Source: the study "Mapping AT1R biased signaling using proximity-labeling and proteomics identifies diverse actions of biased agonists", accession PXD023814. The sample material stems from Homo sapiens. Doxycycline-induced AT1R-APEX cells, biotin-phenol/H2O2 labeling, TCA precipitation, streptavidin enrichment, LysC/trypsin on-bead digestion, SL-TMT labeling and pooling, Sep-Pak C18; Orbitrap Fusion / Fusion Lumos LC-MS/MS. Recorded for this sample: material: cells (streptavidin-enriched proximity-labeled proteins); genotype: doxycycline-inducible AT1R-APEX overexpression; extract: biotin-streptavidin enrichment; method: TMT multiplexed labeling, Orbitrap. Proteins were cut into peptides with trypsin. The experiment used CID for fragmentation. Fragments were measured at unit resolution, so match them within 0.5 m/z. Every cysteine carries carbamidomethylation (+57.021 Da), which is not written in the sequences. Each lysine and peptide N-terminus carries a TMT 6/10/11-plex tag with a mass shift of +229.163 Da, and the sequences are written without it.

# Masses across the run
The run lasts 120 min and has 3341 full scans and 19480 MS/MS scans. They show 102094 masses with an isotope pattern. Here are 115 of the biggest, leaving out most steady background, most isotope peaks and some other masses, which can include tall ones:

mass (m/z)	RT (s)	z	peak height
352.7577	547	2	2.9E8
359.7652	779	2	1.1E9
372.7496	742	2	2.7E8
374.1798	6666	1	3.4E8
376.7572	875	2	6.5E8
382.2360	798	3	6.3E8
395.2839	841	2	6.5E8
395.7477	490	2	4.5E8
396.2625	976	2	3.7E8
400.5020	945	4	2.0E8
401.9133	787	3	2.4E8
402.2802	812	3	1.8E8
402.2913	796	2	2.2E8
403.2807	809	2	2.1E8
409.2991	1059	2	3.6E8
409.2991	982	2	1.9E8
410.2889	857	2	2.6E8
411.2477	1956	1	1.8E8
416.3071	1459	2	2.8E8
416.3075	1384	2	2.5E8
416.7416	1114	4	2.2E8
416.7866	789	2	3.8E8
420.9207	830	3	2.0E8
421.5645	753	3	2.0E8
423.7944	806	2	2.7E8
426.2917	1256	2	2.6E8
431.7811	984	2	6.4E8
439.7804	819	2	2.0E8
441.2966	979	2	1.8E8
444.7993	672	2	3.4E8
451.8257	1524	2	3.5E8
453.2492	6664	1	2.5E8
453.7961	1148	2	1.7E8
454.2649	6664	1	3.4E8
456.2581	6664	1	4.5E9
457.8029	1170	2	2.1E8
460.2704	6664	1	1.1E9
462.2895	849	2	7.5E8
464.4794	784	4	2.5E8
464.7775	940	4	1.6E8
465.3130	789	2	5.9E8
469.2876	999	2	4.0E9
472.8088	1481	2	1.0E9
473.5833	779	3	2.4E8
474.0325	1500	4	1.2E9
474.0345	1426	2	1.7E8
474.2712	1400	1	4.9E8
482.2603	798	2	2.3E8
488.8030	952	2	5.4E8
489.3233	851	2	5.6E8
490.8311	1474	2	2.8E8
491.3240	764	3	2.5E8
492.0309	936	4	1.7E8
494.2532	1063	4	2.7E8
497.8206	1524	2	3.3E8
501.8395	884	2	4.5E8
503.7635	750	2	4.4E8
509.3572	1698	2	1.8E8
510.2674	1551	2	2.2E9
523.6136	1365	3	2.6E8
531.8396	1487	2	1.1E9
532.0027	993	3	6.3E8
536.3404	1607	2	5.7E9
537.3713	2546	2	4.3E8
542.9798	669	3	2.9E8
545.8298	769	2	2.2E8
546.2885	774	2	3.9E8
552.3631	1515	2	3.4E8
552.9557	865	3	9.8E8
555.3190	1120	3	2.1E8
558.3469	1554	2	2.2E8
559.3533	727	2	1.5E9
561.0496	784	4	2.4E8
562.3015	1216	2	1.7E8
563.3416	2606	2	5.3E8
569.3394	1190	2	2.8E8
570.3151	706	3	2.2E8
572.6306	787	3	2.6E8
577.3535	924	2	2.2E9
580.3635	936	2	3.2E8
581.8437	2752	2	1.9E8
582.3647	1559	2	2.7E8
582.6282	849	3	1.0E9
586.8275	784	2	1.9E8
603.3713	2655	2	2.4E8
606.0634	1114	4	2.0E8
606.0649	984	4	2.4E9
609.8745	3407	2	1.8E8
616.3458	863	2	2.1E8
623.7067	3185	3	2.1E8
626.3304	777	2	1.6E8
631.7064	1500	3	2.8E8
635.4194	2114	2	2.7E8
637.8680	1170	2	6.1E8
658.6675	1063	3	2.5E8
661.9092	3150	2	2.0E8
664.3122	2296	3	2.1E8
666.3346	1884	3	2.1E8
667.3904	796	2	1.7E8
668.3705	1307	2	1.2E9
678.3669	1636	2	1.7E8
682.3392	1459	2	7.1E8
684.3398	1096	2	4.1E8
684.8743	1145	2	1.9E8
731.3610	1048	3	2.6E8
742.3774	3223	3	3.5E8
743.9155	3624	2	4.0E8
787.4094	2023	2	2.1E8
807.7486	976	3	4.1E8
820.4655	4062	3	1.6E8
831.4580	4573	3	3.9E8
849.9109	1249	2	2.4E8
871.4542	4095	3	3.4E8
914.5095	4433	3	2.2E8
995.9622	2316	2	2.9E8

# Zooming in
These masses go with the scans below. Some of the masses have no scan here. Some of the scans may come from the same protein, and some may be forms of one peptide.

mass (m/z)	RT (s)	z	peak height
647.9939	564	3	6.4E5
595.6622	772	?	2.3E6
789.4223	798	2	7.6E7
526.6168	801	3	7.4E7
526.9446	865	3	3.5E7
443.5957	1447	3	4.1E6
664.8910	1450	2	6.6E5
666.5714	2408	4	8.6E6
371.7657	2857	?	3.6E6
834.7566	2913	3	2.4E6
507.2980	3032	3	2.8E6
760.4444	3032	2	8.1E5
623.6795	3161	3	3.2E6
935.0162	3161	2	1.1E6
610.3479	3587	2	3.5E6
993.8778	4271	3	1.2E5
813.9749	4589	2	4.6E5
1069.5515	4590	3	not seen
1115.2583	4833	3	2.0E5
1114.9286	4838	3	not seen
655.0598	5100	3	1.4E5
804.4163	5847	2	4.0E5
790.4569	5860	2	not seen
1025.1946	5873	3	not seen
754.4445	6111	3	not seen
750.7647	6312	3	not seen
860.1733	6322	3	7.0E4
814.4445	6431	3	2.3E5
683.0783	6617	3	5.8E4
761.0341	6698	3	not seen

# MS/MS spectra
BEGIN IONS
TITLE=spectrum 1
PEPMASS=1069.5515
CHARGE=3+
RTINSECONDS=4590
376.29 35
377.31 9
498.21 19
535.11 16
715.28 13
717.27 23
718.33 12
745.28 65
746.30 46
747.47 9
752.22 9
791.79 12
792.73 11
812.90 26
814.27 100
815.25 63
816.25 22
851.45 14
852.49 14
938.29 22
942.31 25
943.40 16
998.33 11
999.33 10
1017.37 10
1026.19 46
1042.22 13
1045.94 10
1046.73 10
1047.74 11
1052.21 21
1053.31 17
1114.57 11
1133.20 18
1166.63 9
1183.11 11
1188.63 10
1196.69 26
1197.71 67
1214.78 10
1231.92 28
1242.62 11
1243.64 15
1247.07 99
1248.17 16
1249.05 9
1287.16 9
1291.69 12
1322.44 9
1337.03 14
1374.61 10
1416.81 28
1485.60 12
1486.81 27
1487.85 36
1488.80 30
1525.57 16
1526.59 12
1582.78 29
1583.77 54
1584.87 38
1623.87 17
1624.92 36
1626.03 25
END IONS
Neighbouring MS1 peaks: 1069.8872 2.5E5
Ranked matches: none found

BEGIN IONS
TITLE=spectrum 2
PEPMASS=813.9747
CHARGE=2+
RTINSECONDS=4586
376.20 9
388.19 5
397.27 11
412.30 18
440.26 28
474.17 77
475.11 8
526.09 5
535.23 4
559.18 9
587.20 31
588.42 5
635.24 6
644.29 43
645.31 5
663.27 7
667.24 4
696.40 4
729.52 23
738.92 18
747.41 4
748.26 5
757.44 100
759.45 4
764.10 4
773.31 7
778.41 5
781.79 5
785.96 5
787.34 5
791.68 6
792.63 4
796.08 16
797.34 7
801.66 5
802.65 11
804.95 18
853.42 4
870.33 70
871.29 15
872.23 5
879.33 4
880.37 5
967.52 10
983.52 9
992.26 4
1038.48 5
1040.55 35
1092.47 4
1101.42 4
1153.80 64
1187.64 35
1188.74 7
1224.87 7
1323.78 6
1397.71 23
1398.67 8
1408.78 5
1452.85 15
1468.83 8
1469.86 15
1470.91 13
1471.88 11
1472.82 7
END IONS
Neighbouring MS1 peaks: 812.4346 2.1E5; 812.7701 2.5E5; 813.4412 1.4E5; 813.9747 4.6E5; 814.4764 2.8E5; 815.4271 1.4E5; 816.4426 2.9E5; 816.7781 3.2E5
Ranked matches:
1. PIFGIPLADAVER, probability 0.99
Source protein: RalA-binding protein 1 (RALBP1, Q15311)
Interpreted peaks: b5 (757.44) | y4 (474.17) | y8 (870.33) | b9 (1153.80) | b4 (644.29) | y11 (1187.64) | y10 (1040.55) | b3 (587.20) | b2 (440.26) | a5 (729.52) | precursor-H2O^2 (804.95) | a2 (412.30) | b12 (1452.85) | y8 M+1 (871.29) | b7 (967.52) | y9 (983.52) | a3 (559.18) | y4 M+1 (475.11) | b10 (1224.87) | y11 M+1 (1188.74) | y7 (773.31) | b11 (1323.78) | b4 M+1 (645.31) | b8 (1038.48) | y8-NH3 (853.42)

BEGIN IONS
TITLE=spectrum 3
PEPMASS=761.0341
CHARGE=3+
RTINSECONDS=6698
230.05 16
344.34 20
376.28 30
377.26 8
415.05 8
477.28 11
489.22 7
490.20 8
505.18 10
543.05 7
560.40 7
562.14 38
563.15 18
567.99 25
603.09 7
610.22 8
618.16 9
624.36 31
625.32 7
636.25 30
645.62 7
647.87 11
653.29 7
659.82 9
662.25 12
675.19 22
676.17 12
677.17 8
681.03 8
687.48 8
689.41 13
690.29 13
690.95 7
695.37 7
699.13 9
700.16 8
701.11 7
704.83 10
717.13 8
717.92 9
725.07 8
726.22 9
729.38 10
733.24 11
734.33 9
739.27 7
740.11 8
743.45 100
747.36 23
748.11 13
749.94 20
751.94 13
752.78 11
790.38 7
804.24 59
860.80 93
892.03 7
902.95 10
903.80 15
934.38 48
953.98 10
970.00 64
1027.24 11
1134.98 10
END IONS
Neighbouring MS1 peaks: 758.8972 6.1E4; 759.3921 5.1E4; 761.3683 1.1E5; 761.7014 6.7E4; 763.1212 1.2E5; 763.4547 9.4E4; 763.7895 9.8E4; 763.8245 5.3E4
Ranked matches:
1. CLDCINELMDILFANPN, probability 0.90
Source protein: Eukaryotic translation initiation factor 3 subunit C-like protein (EIF3CL, B5ME19) (or a close relative)
Interpreted peaks: b12^2 (860.80) | b11^2 (804.24) | b13^2 (934.38) | y5 (562.14) | b8^2 (624.36) | b10^2 (747.36) | y6 (675.19) | y3 (344.34) | y5 M+1 (563.15) | y2 (230.05) | b9^2 (690.29) | y6 M+1 (676.17) | b3 (618.16) | y4 (415.05)

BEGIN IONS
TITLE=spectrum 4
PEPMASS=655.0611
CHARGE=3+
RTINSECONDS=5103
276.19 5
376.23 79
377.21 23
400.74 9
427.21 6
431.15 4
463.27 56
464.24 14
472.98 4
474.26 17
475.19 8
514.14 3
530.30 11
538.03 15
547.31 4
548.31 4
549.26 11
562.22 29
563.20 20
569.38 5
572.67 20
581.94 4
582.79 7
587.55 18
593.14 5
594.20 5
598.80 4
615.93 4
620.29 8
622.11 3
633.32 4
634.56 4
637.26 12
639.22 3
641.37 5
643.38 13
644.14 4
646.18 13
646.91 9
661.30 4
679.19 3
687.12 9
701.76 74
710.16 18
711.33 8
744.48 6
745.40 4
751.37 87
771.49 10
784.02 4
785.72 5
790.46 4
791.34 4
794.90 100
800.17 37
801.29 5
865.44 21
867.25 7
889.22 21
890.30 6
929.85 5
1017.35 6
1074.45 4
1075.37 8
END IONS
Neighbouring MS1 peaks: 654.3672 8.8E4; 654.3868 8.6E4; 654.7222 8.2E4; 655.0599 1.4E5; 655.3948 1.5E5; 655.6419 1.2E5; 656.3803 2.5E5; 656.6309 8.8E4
Ranked matches:
1. IGYFPPGIVEVVSK, probability 0.99
Source protein: Caskin-2 (CASKIN2, Q8WXE0)
Interpreted peaks: b13^2 (794.90) | b12^2 (751.37) | y1 (376.23) | b11^2 (701.76) | y2 (463.27) | y3 (562.22) | y1 M+1 (377.21) | y6 (889.22) | b4 (710.16) | b9^2 (587.55) | b8^2 (538.03) | y2 M+1 (464.24) | y8^2 (530.30) | b4 M+1 (711.33) | y6 M+1 (890.30) | y4 (661.30) | y5 (790.46) | b8 (1074.45)

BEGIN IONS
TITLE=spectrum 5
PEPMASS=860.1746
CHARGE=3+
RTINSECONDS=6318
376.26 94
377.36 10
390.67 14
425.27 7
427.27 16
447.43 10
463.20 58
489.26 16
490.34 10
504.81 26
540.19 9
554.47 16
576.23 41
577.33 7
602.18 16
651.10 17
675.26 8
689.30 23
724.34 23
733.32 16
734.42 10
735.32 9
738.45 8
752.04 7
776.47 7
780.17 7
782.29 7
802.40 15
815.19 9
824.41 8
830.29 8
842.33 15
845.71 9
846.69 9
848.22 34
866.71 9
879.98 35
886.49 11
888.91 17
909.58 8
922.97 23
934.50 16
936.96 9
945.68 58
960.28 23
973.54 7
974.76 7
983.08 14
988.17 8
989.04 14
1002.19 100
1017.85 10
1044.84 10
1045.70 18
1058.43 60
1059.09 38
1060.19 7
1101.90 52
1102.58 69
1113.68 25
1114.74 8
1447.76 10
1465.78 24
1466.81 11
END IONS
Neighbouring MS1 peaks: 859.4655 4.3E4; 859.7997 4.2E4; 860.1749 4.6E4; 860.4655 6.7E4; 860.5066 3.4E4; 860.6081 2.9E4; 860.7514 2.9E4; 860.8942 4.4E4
Ranked matches:
1. ILSTELSEESFPTLLLISK, probability 0.99
Source protein: Kinetochore-associated protein 1 (KNTC1, P50748)
Interpreted peaks: b16^2 (1002.19) | y1 (376.26) | b8 (1102.58) | b17^2 (1058.43) | b15^2 (945.68) | y2 (463.20) | b18^2 (1101.90) | y3 (576.23) | b14-H2O^2 (879.98) | y8 (1113.68) | b11 (1465.78) | b11-H2O^2 (724.34) | y4 (689.30) | b14^2 (888.91) | b11^2 (733.32) | y5 (802.40) | b6 (886.49) | b11 M+1 (1466.81) | b11-H2O (1447.76) | y1 M+1 (377.36) | y8 M+1 (1114.74) | y3 M+1 (577.33) | b12^2 (782.29) | b7 (973.54)

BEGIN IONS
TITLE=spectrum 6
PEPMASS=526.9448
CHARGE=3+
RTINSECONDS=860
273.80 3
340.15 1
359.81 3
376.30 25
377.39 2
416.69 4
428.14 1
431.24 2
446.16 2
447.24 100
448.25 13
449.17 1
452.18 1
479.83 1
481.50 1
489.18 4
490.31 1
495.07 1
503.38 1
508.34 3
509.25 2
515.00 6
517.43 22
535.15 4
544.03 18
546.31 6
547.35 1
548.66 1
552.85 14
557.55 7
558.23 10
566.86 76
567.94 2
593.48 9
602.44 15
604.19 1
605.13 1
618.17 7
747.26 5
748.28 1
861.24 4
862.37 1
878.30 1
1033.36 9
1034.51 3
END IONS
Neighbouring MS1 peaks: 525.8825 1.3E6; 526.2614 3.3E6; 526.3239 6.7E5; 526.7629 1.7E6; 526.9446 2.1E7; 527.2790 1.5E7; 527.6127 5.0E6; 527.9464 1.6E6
Ranked matches:
1. CVEENN(+0.98)GVAK, probability 0.80
Source protein: Neutral amino acid transporter B(0) (SLC1A5, Q15758), if the peptide is right
Interpreted peaks: y2 (447.24) | b8^2 (566.86) | y1 (376.30) | b7^2 (517.43) | b9^2 (602.44) | y2 M+1 (448.25) | b8-H2O^2 or b8-NH3^2 (558.23) | b7 (1033.36) | b9-H2O^2 (593.48) | b3 (618.17) | y3 (546.31) | b4 (747.26) | y6^2 (416.69) | b2 (489.18) | b5 (861.24) | b7 M+1 (1034.51) | y5^2 (359.81) | y3^2 (273.80) | b7-H2O^2 (508.34) | y1 M+1 (377.39) | b4 M+1 (748.28) | b2 M+1 (490.31) | y3 M+1 (547.35) | b5 M+1 (862.37)

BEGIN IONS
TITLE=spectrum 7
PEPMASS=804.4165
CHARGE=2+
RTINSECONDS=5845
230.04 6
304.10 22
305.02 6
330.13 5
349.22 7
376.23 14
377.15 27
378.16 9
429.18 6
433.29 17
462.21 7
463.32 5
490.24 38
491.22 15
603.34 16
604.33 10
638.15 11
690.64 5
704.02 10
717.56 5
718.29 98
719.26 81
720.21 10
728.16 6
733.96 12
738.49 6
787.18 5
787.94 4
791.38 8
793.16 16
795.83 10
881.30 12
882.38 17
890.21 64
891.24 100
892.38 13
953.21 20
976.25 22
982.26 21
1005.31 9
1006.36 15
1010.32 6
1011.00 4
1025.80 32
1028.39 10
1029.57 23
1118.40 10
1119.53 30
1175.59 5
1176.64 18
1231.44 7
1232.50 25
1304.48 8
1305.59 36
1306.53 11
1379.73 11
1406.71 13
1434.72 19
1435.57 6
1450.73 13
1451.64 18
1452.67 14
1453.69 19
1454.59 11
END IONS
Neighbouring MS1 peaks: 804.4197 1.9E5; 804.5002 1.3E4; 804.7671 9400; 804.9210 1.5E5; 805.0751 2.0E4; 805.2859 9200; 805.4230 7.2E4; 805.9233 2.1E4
Ranked matches:
1. FILDYFFEER, probability 0.99
Source protein: Copine-8 (CPNE8, Q86YQ8)
Interpreted peaks: b4 (718.29) | y6 (890.21) | b2 (490.24) | b1 (377.15) | y2 (304.10) | y3 (433.29) | b3 (603.34) | b2 M+1 (491.22) | b5 (881.30) | b6 (1028.39) | y8 (1118.40) | y7 (1005.31) | b1 M+1 (378.16) | b8 (1304.48) | a1 (349.22) | a2 (462.21) | y9 (1231.44) | b7 (1175.59)

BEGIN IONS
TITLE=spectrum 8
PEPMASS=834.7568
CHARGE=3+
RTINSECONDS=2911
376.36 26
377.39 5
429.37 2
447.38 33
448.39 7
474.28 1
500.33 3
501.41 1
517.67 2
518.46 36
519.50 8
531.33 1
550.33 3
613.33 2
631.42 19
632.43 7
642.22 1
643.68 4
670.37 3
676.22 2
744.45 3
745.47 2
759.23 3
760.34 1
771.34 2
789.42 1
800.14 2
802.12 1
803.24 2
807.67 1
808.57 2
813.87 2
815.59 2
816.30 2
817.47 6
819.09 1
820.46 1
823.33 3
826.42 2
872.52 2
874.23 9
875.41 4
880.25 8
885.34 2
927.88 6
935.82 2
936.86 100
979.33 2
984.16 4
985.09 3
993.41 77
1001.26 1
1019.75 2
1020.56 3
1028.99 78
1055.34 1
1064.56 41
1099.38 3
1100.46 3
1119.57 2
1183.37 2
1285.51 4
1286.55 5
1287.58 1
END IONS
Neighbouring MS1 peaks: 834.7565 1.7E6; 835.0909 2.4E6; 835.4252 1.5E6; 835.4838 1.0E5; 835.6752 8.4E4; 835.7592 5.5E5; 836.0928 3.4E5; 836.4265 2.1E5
Ranked matches:
1. DDANNDPQWSEEQLIAAK, probability 0.99
Source protein: Bifunctional phosphoribosylaminoimidazole carboxylase/phosphoribosylaminoimidazole succinocarboxamide synthetase (PAICS, P22234)
Interpreted peaks: b14^2 (936.86) | b15^2 (993.41) | y3 (518.46) | y2 (447.38) | y1 (376.36) | y4 (631.42) | b6 (874.23) | y3 M+1 (519.50) | b13^2 (880.25) | y4 M+1 (632.43) | y2 M+1 (448.39) | y1 M+1 (377.39) | b15-H2O^2 (984.16) | b6 M+1 (875.41) | b9 (1285.51) | b8 (1099.38) | y5 (744.45) | y3-H2O (500.33) | b8 M+1 (1100.46) | b5 (759.23) | y2-H2O (429.37) | y5 M+1 (745.47) | b5 M+1 (760.34)

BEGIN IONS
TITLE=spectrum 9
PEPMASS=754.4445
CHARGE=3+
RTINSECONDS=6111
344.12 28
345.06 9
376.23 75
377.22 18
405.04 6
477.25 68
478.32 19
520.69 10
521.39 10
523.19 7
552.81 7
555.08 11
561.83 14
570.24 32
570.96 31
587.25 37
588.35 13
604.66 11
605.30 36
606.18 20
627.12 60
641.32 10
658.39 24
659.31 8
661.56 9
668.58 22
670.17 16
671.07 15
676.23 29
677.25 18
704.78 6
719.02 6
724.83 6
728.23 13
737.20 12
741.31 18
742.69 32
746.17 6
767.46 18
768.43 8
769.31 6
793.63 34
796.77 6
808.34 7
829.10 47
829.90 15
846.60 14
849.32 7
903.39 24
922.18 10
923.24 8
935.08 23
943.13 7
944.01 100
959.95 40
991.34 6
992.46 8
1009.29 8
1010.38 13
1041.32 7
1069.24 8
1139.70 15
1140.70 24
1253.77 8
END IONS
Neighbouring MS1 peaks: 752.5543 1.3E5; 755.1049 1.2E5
Ranked matches:
1. VLLIVTDGVISDMAQTK, probability 0.99
Source protein: Copine-8 (CPNE8, Q86YQ8)
Interpreted peaks: b16^2 (944.01) | y1 (376.23) | y2 (477.25) | b10^2 (627.12) | b14^2 (829.10) | y3 (605.30) | b13^2 (793.63) | b9^2 (570.24) | y4 (676.23) | y4-H2O (658.39) | y2 M+1 (478.32) | y1 M+1 (377.22) | b5 (767.46) | b9 (1139.70) | b8^2 (520.69) | b11-H2O^2 (661.56) | b5 M+1 (768.43) | y7-NH3 (992.46) | y8-H2O^2 (552.81) | b12-H2O^2 (719.02) | y7-H2O (991.34)

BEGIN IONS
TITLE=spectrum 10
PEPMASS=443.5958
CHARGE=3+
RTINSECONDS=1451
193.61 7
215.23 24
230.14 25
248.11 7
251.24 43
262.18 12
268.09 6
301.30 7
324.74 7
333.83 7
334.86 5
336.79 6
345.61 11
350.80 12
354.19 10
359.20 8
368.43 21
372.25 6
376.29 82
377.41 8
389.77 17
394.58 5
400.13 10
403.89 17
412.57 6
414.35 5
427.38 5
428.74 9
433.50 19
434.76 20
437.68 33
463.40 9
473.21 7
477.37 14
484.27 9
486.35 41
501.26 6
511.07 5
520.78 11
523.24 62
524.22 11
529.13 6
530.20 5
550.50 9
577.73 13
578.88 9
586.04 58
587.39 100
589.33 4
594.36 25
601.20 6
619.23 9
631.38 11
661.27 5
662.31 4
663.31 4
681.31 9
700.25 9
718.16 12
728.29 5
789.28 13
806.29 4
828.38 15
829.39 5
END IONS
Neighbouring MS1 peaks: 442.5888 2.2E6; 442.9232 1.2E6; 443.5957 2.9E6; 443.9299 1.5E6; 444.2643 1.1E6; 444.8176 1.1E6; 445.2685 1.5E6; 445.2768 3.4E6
Ranked matches:
1. RDFSAFK, probability 0.99
Source protein: Metal transporter CNNM4 (CNNM4, Q6P4Q7)
Interpreted peaks: y1 (376.29) | y2 (523.24) | b2^2 (251.24) | precursor-H2O^3 (437.68) | y3 (594.36) | b4^2 (368.43) | b5^2 (403.89) | y5 (828.38) | b6^2 (477.37) | y2^2 (262.18) | y2 M+1 (524.22) | b3-NH3 (631.38) | b2-NH3 (484.27) | y4 (681.31) | y1 M+1 (377.41) | b3^2 (324.74) | a2 (473.21) | b1^2 (193.61) | b2 (501.26) | y5 M+1 (829.39) | b5 (806.29)

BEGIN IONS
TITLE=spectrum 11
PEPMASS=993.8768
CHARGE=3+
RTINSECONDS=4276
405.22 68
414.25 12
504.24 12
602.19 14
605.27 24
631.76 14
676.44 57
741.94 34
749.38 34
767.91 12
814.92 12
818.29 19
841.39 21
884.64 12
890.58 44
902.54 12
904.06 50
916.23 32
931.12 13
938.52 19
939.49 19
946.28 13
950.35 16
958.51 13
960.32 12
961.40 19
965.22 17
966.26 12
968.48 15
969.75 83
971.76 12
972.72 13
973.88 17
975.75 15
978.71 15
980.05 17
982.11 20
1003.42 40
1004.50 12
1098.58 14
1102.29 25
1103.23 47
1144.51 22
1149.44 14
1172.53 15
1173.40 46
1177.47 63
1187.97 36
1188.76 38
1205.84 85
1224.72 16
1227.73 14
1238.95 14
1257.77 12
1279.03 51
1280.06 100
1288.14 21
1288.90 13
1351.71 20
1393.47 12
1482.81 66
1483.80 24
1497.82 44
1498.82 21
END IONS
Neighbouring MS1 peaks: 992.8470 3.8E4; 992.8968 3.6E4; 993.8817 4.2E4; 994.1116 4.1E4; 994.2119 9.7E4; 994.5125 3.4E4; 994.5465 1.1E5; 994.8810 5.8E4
Ranked matches:
1. LAPSSGVQPTLAMPNIAVGQNVTVTER, probability 0.99
Source protein: Desmoglein-2 (DSG2, Q14126)
Interpreted peaks: y3 (405.22) | b13 (1482.81) | b16^2 (904.06) | y11 (1173.40) | y14 (1497.82) | y9 (1003.42) | b22^2 (1187.97) | b13^2 (741.94) | y14^2 (749.38) | y10 (1102.29) | y5 (605.27) | b13 M+1 (1483.80) | b24^2 (1288.14) | b7 (841.39) | y14 M+1 (1498.82) | b12 (1351.71) | y7 (818.29) | b18-H2O^2 (980.05) | b23^2 (1238.95) | y8 (946.28) | y4 (504.24) | y9 M+1 (1004.50) | y15^2 (814.92) | b2 (414.25)

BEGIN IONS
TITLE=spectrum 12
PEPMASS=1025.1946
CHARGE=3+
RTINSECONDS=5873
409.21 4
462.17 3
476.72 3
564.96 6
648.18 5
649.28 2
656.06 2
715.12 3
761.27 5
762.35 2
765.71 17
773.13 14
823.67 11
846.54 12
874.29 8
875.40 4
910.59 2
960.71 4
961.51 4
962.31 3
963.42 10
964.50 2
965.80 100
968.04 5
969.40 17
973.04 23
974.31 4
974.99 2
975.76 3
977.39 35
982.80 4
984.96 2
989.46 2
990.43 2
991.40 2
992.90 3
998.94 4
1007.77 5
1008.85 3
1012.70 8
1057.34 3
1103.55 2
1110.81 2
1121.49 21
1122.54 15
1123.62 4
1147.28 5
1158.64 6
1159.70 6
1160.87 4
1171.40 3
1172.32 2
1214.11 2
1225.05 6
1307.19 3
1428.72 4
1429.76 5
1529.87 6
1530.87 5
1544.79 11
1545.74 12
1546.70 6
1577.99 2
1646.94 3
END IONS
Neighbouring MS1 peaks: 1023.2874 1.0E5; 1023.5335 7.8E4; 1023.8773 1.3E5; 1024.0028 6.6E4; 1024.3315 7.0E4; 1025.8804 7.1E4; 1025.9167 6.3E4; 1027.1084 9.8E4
Ranked matches:
1. TAYPVISCPPLTPDWGVQDVWSSLR, probability 0.90
Source protein: Bifunctional phosphoribosylaminoimidazole carboxylase/phosphoribosylaminoimidazole succinocarboxamide synthetase (PAICS, P22234)
Interpreted peaks: y17^2 (977.39) | b8 (1121.49) | b12^2 (765.71) | b8 M+1 (1122.54) | y13^2 (773.13) | y13 M+1 (1545.74) | a6 (846.54) | y13 (1544.79) | y14^2 (823.67) | b6 (874.29) | b12 (1529.87) | b12 M+1 (1530.87) | y5 (648.18) | b5 (761.27) | b11 (1428.72) | b6 M+1 (875.40) | y4 (462.17) | b16^2 (992.90) | y8 (990.43) | b8-H2O (1103.55) | y5 M+1 (649.28) | b5 M+1 (762.35)

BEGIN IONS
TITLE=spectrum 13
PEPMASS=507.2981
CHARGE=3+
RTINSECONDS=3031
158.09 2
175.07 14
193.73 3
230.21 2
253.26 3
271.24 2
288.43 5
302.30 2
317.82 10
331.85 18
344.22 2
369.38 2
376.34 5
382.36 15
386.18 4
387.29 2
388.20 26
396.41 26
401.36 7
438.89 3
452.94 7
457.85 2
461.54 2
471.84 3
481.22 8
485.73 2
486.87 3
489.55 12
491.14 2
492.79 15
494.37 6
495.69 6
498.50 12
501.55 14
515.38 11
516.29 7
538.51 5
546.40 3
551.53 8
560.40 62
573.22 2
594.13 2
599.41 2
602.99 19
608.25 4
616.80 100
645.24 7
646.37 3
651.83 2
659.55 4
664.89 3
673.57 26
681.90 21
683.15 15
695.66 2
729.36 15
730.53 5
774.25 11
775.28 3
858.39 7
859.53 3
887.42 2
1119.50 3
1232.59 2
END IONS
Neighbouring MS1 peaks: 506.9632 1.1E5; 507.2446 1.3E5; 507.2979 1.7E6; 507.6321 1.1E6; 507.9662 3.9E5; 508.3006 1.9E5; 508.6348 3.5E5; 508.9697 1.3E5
Ranked matches:
1. RFEELTNLIR, probability 0.99
Source protein: Eukaryotic translation initiation factor 3 subunit C-like protein (EIF3CL, B5ME19) (or a close relative)
Interpreted peaks: b8^2 (616.80) | b7^2 (560.40) | b9^2 (673.57) | b4^2 (396.41) | b3^2 (331.85) | y6 (729.36) | precursor-H2O^3 (501.55) | y1 (175.07) | b4-NH3 (774.25) | y4 (515.38) | b5^2 (452.94) | b3-NH3 (645.24) | y7 (858.39) | y3 (401.36) | y6 M+1 (730.53) | b1 (386.18) | b4-NH3 M+1 (775.28) | y7 M+1 (859.53) | b1^2 (193.73) | b3-NH3 M+1 (646.37) | b7 (1119.50) | b5-NH3 (887.42) | b8 (1232.59) | y1-NH3 (158.09)

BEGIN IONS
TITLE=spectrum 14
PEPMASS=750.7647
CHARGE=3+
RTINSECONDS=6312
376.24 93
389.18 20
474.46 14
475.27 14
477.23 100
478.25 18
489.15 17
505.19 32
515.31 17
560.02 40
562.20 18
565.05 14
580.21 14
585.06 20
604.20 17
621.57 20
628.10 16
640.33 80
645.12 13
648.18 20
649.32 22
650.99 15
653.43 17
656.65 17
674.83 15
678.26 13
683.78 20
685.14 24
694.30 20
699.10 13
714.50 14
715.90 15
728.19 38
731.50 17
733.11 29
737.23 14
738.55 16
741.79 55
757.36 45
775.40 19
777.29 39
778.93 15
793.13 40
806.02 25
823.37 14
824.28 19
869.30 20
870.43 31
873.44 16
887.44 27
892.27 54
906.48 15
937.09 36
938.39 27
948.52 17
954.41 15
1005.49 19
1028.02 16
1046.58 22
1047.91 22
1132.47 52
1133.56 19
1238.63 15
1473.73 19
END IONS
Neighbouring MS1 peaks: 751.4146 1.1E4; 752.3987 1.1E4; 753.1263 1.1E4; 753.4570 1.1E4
Ranked matches:
1. LTAIELFDILDHYTK, probability 0.99
Source protein: 2-hydroxyacylsphingosine 1-beta-galactosyltransferase (UGT8, Q16880)
Interpreted peaks: y2 (477.23) | y1 (376.24) | y3 (640.33) | y5 (892.27) | b8 (1132.47) | b5 (757.36) | y7^2 (560.02) | y4 (777.29) | b11-H2O^2 (728.19) | b6 (870.43) | b13^2 (887.44) | b14^2 (938.39) | b12^2 (806.02) | y4^2 (389.18) | b8 M+1 (1133.56) | b11 (1473.73) | y6 (1005.49) | y2 M+1 (478.25) | b3 (515.31) | y14^2 (954.41) | b11^2 (737.23)

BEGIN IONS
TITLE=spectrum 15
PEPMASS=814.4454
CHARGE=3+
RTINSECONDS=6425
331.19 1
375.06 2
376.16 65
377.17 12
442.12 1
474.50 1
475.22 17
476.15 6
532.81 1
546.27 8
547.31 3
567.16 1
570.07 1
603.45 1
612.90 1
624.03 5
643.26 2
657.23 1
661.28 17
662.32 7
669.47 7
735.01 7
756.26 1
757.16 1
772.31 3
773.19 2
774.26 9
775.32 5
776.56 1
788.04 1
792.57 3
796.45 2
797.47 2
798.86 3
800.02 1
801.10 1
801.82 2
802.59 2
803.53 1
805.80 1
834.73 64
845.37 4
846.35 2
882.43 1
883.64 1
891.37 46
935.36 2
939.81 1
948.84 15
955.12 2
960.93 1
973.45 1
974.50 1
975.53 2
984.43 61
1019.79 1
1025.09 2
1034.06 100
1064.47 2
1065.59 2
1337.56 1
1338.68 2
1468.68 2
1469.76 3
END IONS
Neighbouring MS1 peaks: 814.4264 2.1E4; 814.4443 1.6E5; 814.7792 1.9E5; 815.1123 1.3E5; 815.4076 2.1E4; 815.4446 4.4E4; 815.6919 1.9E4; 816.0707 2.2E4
Ranked matches:
1. LVQTTYECLMQAIDAVK, probability 0.99
Source protein: Methionine aminopeptidase 1 (METAP1, P53582)
Interpreted peaks: y1 (376.16) | b12^2 (834.73) | b15^2 (984.43) | b13^2 (891.37) | y4 (661.28) | y2 (475.22) | b14^2 (948.84) | y1 M+1 (377.17) | y5 (774.26) | y3 (546.27) | b9^2 (669.47) | y4 M+1 (662.32) | b10^2 (735.01) | y2 M+1 (476.15) | y5 M+1 (775.32) | y6 (845.37) | b5 (772.31) | b11^2 (798.86) | y3 M+1 (547.31) | y4-H2O (643.26) | y6 M+1 (846.35) | b5 M+1 (773.19) | b9 (1337.56)

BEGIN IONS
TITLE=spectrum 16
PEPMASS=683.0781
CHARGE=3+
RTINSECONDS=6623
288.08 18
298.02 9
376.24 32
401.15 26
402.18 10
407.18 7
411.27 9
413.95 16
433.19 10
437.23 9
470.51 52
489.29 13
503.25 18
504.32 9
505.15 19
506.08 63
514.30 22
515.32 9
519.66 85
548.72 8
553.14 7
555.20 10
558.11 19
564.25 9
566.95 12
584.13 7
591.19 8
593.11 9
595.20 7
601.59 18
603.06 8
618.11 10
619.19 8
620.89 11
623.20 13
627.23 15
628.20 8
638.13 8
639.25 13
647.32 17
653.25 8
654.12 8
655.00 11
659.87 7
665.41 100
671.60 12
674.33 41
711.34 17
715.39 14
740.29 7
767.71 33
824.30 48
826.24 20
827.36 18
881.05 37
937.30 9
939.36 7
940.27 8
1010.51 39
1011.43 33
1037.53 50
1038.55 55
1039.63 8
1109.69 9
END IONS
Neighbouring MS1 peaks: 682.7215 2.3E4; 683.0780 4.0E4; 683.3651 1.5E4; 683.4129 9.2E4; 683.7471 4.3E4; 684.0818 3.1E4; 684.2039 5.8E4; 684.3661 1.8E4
Ranked matches:
1. LCPPELAPAELLLLLR, probability 0.99
Source protein: BLOC-2 complex member HPS6 (HPS6, Q86YV9)
Interpreted peaks: y9^2 (519.66) | y8^2 (470.51) | y9 (1037.53) | b13^2 (824.30) | b7 (1010.51) | b12^2 (767.71) | y3 (401.15) | y4 (514.30) | b5 (826.24) | y2 (288.08) | b2 (503.25) | y5 (627.23) | y3 M+1 (402.18) | y4 M+1 (515.32) | b10^2 (654.12) | y5 M+1 (628.20) | y6 (740.29) | b6 (939.36)

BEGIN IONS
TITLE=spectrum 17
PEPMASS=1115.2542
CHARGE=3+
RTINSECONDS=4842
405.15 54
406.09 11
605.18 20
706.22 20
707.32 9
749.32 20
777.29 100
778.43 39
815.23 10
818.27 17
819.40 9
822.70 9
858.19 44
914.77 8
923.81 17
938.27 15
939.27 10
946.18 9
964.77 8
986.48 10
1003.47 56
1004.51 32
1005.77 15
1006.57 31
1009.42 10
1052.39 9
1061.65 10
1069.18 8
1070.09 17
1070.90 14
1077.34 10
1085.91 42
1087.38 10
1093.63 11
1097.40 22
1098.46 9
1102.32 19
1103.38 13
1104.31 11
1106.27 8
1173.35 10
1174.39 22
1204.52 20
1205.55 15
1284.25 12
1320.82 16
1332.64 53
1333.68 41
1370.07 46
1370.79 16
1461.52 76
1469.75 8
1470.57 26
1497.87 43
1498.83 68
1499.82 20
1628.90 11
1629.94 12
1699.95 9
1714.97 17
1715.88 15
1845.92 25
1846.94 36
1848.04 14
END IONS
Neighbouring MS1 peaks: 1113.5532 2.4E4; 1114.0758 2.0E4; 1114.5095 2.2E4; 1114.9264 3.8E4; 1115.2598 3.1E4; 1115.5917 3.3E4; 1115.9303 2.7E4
Ranked matches:
1. ESFLAPSSGVQ(+0.98)PTLAMPNIAVGQNVTVTER, probability 0.30
2. ESFLAPSSGVQPTLAMPN(+0.98)IAVGQNVTVTER, probability 0.05
Localization is not certain.
Source protein: Desmoglein-2 (DSG2, Q14126), if the peptide is right
Interpreted peaks (top candidate): b5 (777.29) | b27-H2O^2 (1461.52) | y9 (1003.47) | y3 (405.15) | b25^2 (1370.07) | b15^2 (858.19) | y14 (1497.87) | b19^2 (1085.91) | b5 M+1 (778.43) | b16 (1846.94) | y9 M+1 (1004.51) | b27^2 (1470.57) | y5 (605.18) | b4 (706.22) | b10 (1204.52) | y14^2 or a5 (749.32) | y10 (1102.32) | b16^2 (923.81) | y7 (818.27) | b24^2 (1320.82) | y19^2 (1005.77) | b10 M+1 (1205.55) | b16 M+1 (1848.04) | y10 M+1 (1103.38) | y15 M+1 (1629.94) | y25^2 (1284.25) | y3 M+1 (406.09) | y15 (1628.90) | b9-H2O (1087.38) | y20-H2O^2 (1061.65) | y9-NH3 (986.48) | y15^2 (815.23) | y11 (1173.35) | y16 (1699.95) | b4 M+1 (707.32) | y8 (946.18) | y7 M+1 (819.40)

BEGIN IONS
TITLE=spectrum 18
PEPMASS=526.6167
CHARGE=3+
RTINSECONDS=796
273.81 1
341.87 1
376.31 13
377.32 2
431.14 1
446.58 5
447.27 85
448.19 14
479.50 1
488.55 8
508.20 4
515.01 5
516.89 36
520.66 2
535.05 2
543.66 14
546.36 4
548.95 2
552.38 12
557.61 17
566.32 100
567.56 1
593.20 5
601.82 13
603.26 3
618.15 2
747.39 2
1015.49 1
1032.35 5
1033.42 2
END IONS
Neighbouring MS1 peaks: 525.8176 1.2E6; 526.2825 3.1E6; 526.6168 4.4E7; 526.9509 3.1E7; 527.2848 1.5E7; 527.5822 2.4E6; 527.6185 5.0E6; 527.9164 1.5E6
Ranked matches:
1. CVEENNGVAK, probability 0.99
Source protein: Neutral amino acid transporter B(0) (SLC1A5, Q15758)
Interpreted peaks: b8^2 (566.32) | y2 (447.27) | b7^2 (516.89) | y2 M+1 (448.19) | y1 (376.31) | b9^2 (601.82) | b6^2 (488.55) | b7 (1032.35) | y3 (546.36) | y4 (603.26) | precursor-H2O^3 (520.66) | b3 (618.15) | b7 M+1 (1033.42) | b4 (747.39) | y1 M+1 (377.32)

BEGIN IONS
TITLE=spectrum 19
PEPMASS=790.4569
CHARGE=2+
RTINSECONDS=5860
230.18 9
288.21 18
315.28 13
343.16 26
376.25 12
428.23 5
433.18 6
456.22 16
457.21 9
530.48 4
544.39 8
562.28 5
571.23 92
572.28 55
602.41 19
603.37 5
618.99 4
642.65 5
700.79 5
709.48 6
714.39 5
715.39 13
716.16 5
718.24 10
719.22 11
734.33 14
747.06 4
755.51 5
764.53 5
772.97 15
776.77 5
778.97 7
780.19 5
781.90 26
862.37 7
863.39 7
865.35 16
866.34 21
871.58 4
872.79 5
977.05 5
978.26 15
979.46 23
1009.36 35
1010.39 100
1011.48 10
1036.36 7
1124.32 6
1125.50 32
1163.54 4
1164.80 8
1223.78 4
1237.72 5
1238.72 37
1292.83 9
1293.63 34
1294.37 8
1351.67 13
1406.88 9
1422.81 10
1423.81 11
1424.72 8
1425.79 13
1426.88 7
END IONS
Ranked matches:
1. LLDFFLGQEIR, probability 0.99
Source protein: Metal transporter CNNM4 (CNNM4, Q6P4Q7)
Interpreted peaks: b3 (571.23) | y8 (1009.36) | b1 (343.16) | y5 (602.41) | y2 (288.21) | b5 (865.35) | b2 (456.22) | b6 (978.26) | y6 (715.39) | a1 (315.28) | b4 (718.24) | b9 (1292.83) | y7 (862.37) | y9 (1124.32) | a2 (428.23) | y5 M+1 (603.37) | y10 (1237.72) | b8 (1163.54)

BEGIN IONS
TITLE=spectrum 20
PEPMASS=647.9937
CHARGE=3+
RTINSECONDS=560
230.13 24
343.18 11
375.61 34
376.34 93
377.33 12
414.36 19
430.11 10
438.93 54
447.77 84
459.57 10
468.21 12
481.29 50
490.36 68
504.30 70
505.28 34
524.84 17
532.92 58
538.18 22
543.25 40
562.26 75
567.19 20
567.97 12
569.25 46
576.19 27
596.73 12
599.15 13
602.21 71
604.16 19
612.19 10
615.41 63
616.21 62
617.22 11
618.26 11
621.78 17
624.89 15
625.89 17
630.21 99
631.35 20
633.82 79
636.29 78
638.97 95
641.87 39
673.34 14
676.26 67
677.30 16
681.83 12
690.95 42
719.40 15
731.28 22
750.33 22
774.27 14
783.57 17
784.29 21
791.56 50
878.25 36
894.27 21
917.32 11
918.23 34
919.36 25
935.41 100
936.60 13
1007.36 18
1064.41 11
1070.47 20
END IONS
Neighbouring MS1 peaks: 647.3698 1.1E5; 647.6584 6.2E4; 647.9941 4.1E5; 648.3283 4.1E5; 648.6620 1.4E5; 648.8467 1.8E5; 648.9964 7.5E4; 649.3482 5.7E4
Ranked matches:
1. NHGPDSGIGSDNGEK, probability 0.99
Source protein: Leucine-rich repeat and calponin homology domain-containing protein 2 (LRCH2, Q5VUJ6)
Interpreted peaks: y7 (935.41) | y1 (376.34) | b7^2 (447.77) | b11^2 (633.82) | y3 (562.26) | b8^2 (504.30) | y4 (676.26) | b9^2 (532.92) | y5 (791.56) | b2 (481.29) | b12^2 (690.95) | y6 (878.25) | b5^2 (375.61) | b10^2 (576.19) | y13^2 (731.28) | b3 (538.18) | b5 (750.33) | b14^2 (784.29) | b7 (894.27) | b10-H2O^2 (567.19) | b8 (1007.36) | y8^2 (524.84) | y4 M+1 (677.30) | b11-H2O^2 (624.89) | b13^2 (719.40) | y5-NH3 (774.27) | y7 M+1 (936.60) | y10^2 (596.73) | y7^2 (468.21) | b12-H2O^2 (681.83) | y1 M+1 (377.33) | b4-NH3 (618.26) | b9 (1064.41)

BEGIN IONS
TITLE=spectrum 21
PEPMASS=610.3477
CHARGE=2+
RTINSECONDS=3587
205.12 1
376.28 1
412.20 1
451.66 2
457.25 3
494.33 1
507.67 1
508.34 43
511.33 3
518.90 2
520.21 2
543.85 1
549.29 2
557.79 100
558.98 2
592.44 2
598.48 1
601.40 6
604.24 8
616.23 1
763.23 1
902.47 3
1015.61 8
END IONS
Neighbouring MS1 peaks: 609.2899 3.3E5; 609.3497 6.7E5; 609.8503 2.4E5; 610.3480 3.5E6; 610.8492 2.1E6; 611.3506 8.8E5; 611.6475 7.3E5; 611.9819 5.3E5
Ranked matches:
1. NIFPSNLVS, probability 0.90
Source protein: Neutral amino acid transporter B(0) (SLC1A5, Q15758)
Interpreted peaks: b3 (604.24) | b7 (1015.61) | precursor-H2O^2 (601.40) | b2 (457.25) | b6 (902.47)

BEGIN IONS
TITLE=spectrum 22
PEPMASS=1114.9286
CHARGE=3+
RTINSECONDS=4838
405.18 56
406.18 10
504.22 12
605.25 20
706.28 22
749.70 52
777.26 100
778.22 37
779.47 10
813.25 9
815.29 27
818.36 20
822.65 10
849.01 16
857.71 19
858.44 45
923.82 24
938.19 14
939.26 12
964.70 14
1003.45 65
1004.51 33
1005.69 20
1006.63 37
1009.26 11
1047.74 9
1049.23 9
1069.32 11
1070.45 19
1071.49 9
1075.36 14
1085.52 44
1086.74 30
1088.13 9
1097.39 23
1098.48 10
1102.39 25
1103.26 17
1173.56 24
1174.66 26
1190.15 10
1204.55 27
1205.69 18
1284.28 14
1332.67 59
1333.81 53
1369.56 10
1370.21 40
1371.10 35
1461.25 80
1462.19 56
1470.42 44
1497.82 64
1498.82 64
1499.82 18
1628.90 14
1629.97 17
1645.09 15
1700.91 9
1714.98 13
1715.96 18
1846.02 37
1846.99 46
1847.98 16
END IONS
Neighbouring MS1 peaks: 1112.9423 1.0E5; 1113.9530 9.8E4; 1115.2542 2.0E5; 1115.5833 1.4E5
Compared with scan 11, the neutral mass is about 363.16 Da heavier. The peaks in common include that scan's y5, y7, y9, y10, y11, y14, y14^2 and y15^2. Moved by the same mass, divided by the ion's charge: that scan's b2 to 777.26 (b5 here), b7 to 1204.55 (b10 here), b12 to 1714.98 (b15 here), b13 to 1846.02 (b16 here), b13^2 to 923.82 (b16^2 here).
Ranked matches:
1. ESFLAPSSGVQPTLAMPNIAVGQNVTVTER, probability 0.90
Source protein: Desmoglein-2 (DSG2, Q14126)
Interpreted peaks: b5 (777.26) | y9 (1003.45) | y14 (1497.82) | y14 M+1 (1498.82) | b11 (1332.67) | y3 (405.18) | b11 M+1 (1333.81) | y14^2 (749.70) | b16 M+1 (1846.99) | b15^2 (858.44) | b19^2 (1085.52) | b25^2 (1370.21) | b16 (1846.02) | b5 M+1 (778.22) | y9 M+1 (1004.51) | b10 (1204.55) | y15^2 (815.29) | y10 (1102.39) | y11 (1173.56) | b16^2 (923.82) | b4 (706.28) | y5 (605.25) | y7 (818.36) | y20^2 (1070.45) | b10 M+1 (1205.69) | y15 M+1 (1629.97) | y10 M+1 (1103.26) | b15-H2O^2 (849.01) | y15 (1628.90) | b15 (1714.98) | y4 (504.22) | y3 M+1 (406.18) | b22-H2O^2 (1190.15)

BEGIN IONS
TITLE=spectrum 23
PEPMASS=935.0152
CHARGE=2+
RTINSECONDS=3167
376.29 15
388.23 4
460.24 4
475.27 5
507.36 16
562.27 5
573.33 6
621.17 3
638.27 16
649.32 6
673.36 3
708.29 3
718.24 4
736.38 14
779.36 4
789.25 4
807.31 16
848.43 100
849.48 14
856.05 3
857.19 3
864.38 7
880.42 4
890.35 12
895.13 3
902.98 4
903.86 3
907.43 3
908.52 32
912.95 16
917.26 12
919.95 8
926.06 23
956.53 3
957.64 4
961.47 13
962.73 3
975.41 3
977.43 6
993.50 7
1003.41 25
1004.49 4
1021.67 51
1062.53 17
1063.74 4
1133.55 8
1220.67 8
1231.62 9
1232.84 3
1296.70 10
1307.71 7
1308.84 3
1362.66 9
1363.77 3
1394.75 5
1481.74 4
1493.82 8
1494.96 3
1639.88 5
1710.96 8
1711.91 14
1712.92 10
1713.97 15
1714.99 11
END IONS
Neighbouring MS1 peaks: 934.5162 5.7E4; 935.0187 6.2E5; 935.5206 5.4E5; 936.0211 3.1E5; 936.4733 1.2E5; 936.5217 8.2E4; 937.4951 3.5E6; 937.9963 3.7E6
Ranked matches:
1. GTSSSSATLPLMMK, probability 0.99
Source protein: Neutral amino acid transporter B(0) (SLC1A5, Q15758)
Interpreted peaks: y5 (848.43) | b9 (1021.67) | b8 (908.52) | b9-H2O (1003.41) | precursor-H2O^2 (926.06) | y7 (1062.53) | y3 (638.27) | b7 (807.31) | y2 (507.36) | y1 (376.29) | b6 (736.38) | y5 M+1 (849.48) | y6 (961.47) | b8-H2O (890.35) | b11 (1231.62) | b12 (1362.66) | y9 (1220.67) | y8 (1133.55) | b13 (1493.82) | a9 (993.50) | y10 (1307.71) | b5 (649.32) | b4 (562.27) | y11 (1394.75) | b3 (475.27) | y12 (1481.74) | a8 (880.42) | b7-H2O (789.25) | b9-H2O M+1 (1004.49) | b6-H2O (718.24) | a7 (779.36) | b2 (388.23) | b13 M+1 (1494.96) | b12 M+1 (1363.77) | a6 (708.29) | y10 M+1 (1308.84)

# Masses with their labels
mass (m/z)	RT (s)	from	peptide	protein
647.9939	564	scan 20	NHGPDSGIGSDNGEK	LRCH2
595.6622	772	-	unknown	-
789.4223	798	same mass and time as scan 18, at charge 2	CVEENNGVAK	SLC1A5
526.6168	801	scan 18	CVEENNGVAK	SLC1A5
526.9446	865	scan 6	CVEENN(+0.98)GVAK (uncertain)	SLC1A5, if the peptide is right
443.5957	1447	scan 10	RDFSAFK	CNNM4
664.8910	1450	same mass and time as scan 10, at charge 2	RDFSAFK	CNNM4
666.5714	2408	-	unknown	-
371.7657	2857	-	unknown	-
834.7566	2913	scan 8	DDANNDPQWSEEQLIAAK	PAICS
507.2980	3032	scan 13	RFEELTNLIR	EIF3CL (or a close relative)
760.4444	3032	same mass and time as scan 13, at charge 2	RFEELTNLIR	EIF3CL (or a close relative)
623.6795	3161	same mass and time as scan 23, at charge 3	GTSSSSATLPLMMK	SLC1A5
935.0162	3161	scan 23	GTSSSSATLPLMMK	SLC1A5
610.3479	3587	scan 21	NIFPSNLVS	SLC1A5
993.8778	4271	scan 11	LAPSSGVQPTLAMPNIAVGQNVTVTER	DSG2
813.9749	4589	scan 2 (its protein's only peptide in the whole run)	PIFGIPLADAVER	RALBP1 (rests on one peptide)
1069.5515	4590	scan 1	unknown	-
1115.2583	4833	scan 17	ESFLAPSSGVQ(+0.98)PTLAMPNIAVGQNVTVTER (only a guess)	DSG2, if the peptide is right
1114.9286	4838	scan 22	ESFLAPSSGVQPTLAMPNIAVGQNVTVTER	DSG2
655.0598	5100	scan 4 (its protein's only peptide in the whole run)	IGYFPPGIVEVVSK	CASKIN2 (rests on one peptide)
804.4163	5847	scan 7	FILDYFFEER	CPNE8
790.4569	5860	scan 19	LLDFFLGQEIR	CNNM4
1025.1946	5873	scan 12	TAYPVISCPPLTPDWGVQDVWSSLR	PAICS
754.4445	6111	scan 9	VLLIVTDGVISDMAQTK	CPNE8
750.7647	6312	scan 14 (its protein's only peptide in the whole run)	LTAIELFDILDHYTK	UGT8 (rests on one peptide)
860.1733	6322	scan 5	ILSTELSEESFPTLLLISK	KNTC1
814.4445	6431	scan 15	LVQTTYECLMQAIDAVK	METAP1
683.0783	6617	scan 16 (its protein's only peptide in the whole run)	LCPPELAPAELLLLLR	HPS6 (rests on one peptide)
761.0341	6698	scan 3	CLDCINELMDILFANPN	EIF3CL (or a close relative)

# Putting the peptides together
- Scans 3 and 13: 2 peptides of Eukaryotic translation initiation factor 3 subunit C-like protein (EIF3CL, B5ME19). These scans cover residues 56-65 and 402-418 of its 914 residues. Each could also come from a close relative.
- Scans 7 and 9: 2 peptides of Copine-8 (CPNE8, Q86YQ8). These scans cover residues 81-90 and 437-453 of its 564 residues.
- Scans 8 and 12: 2 peptides of Bifunctional phosphoribosylaminoimidazole carboxylase/phosphoribosylaminoimidazole succinocarboxamide synthetase (PAICS, P22234). These scans cover residues 132-149 and 343-367 of its 425 residues.
- Scans 10 and 19: 2 peptides of Metal transporter CNNM4 (CNNM4, Q6P4Q7). These scans cover residues 323-333 and 530-536 of its 775 residues.
- Scans 11 and 22: 2 peptides of Desmoglein-2 (DSG2, Q14126). These scans cover residues 1020-1049 of its 1118 residues. Scan 17 may belong here too.
- Scans 18, 21 and 23: 3 peptides of Neutral amino acid transporter B(0) (SLC1A5, Q15758). These scans cover residues 190-198 and 349-372 of its 541 residues. Scan 6 may belong here too.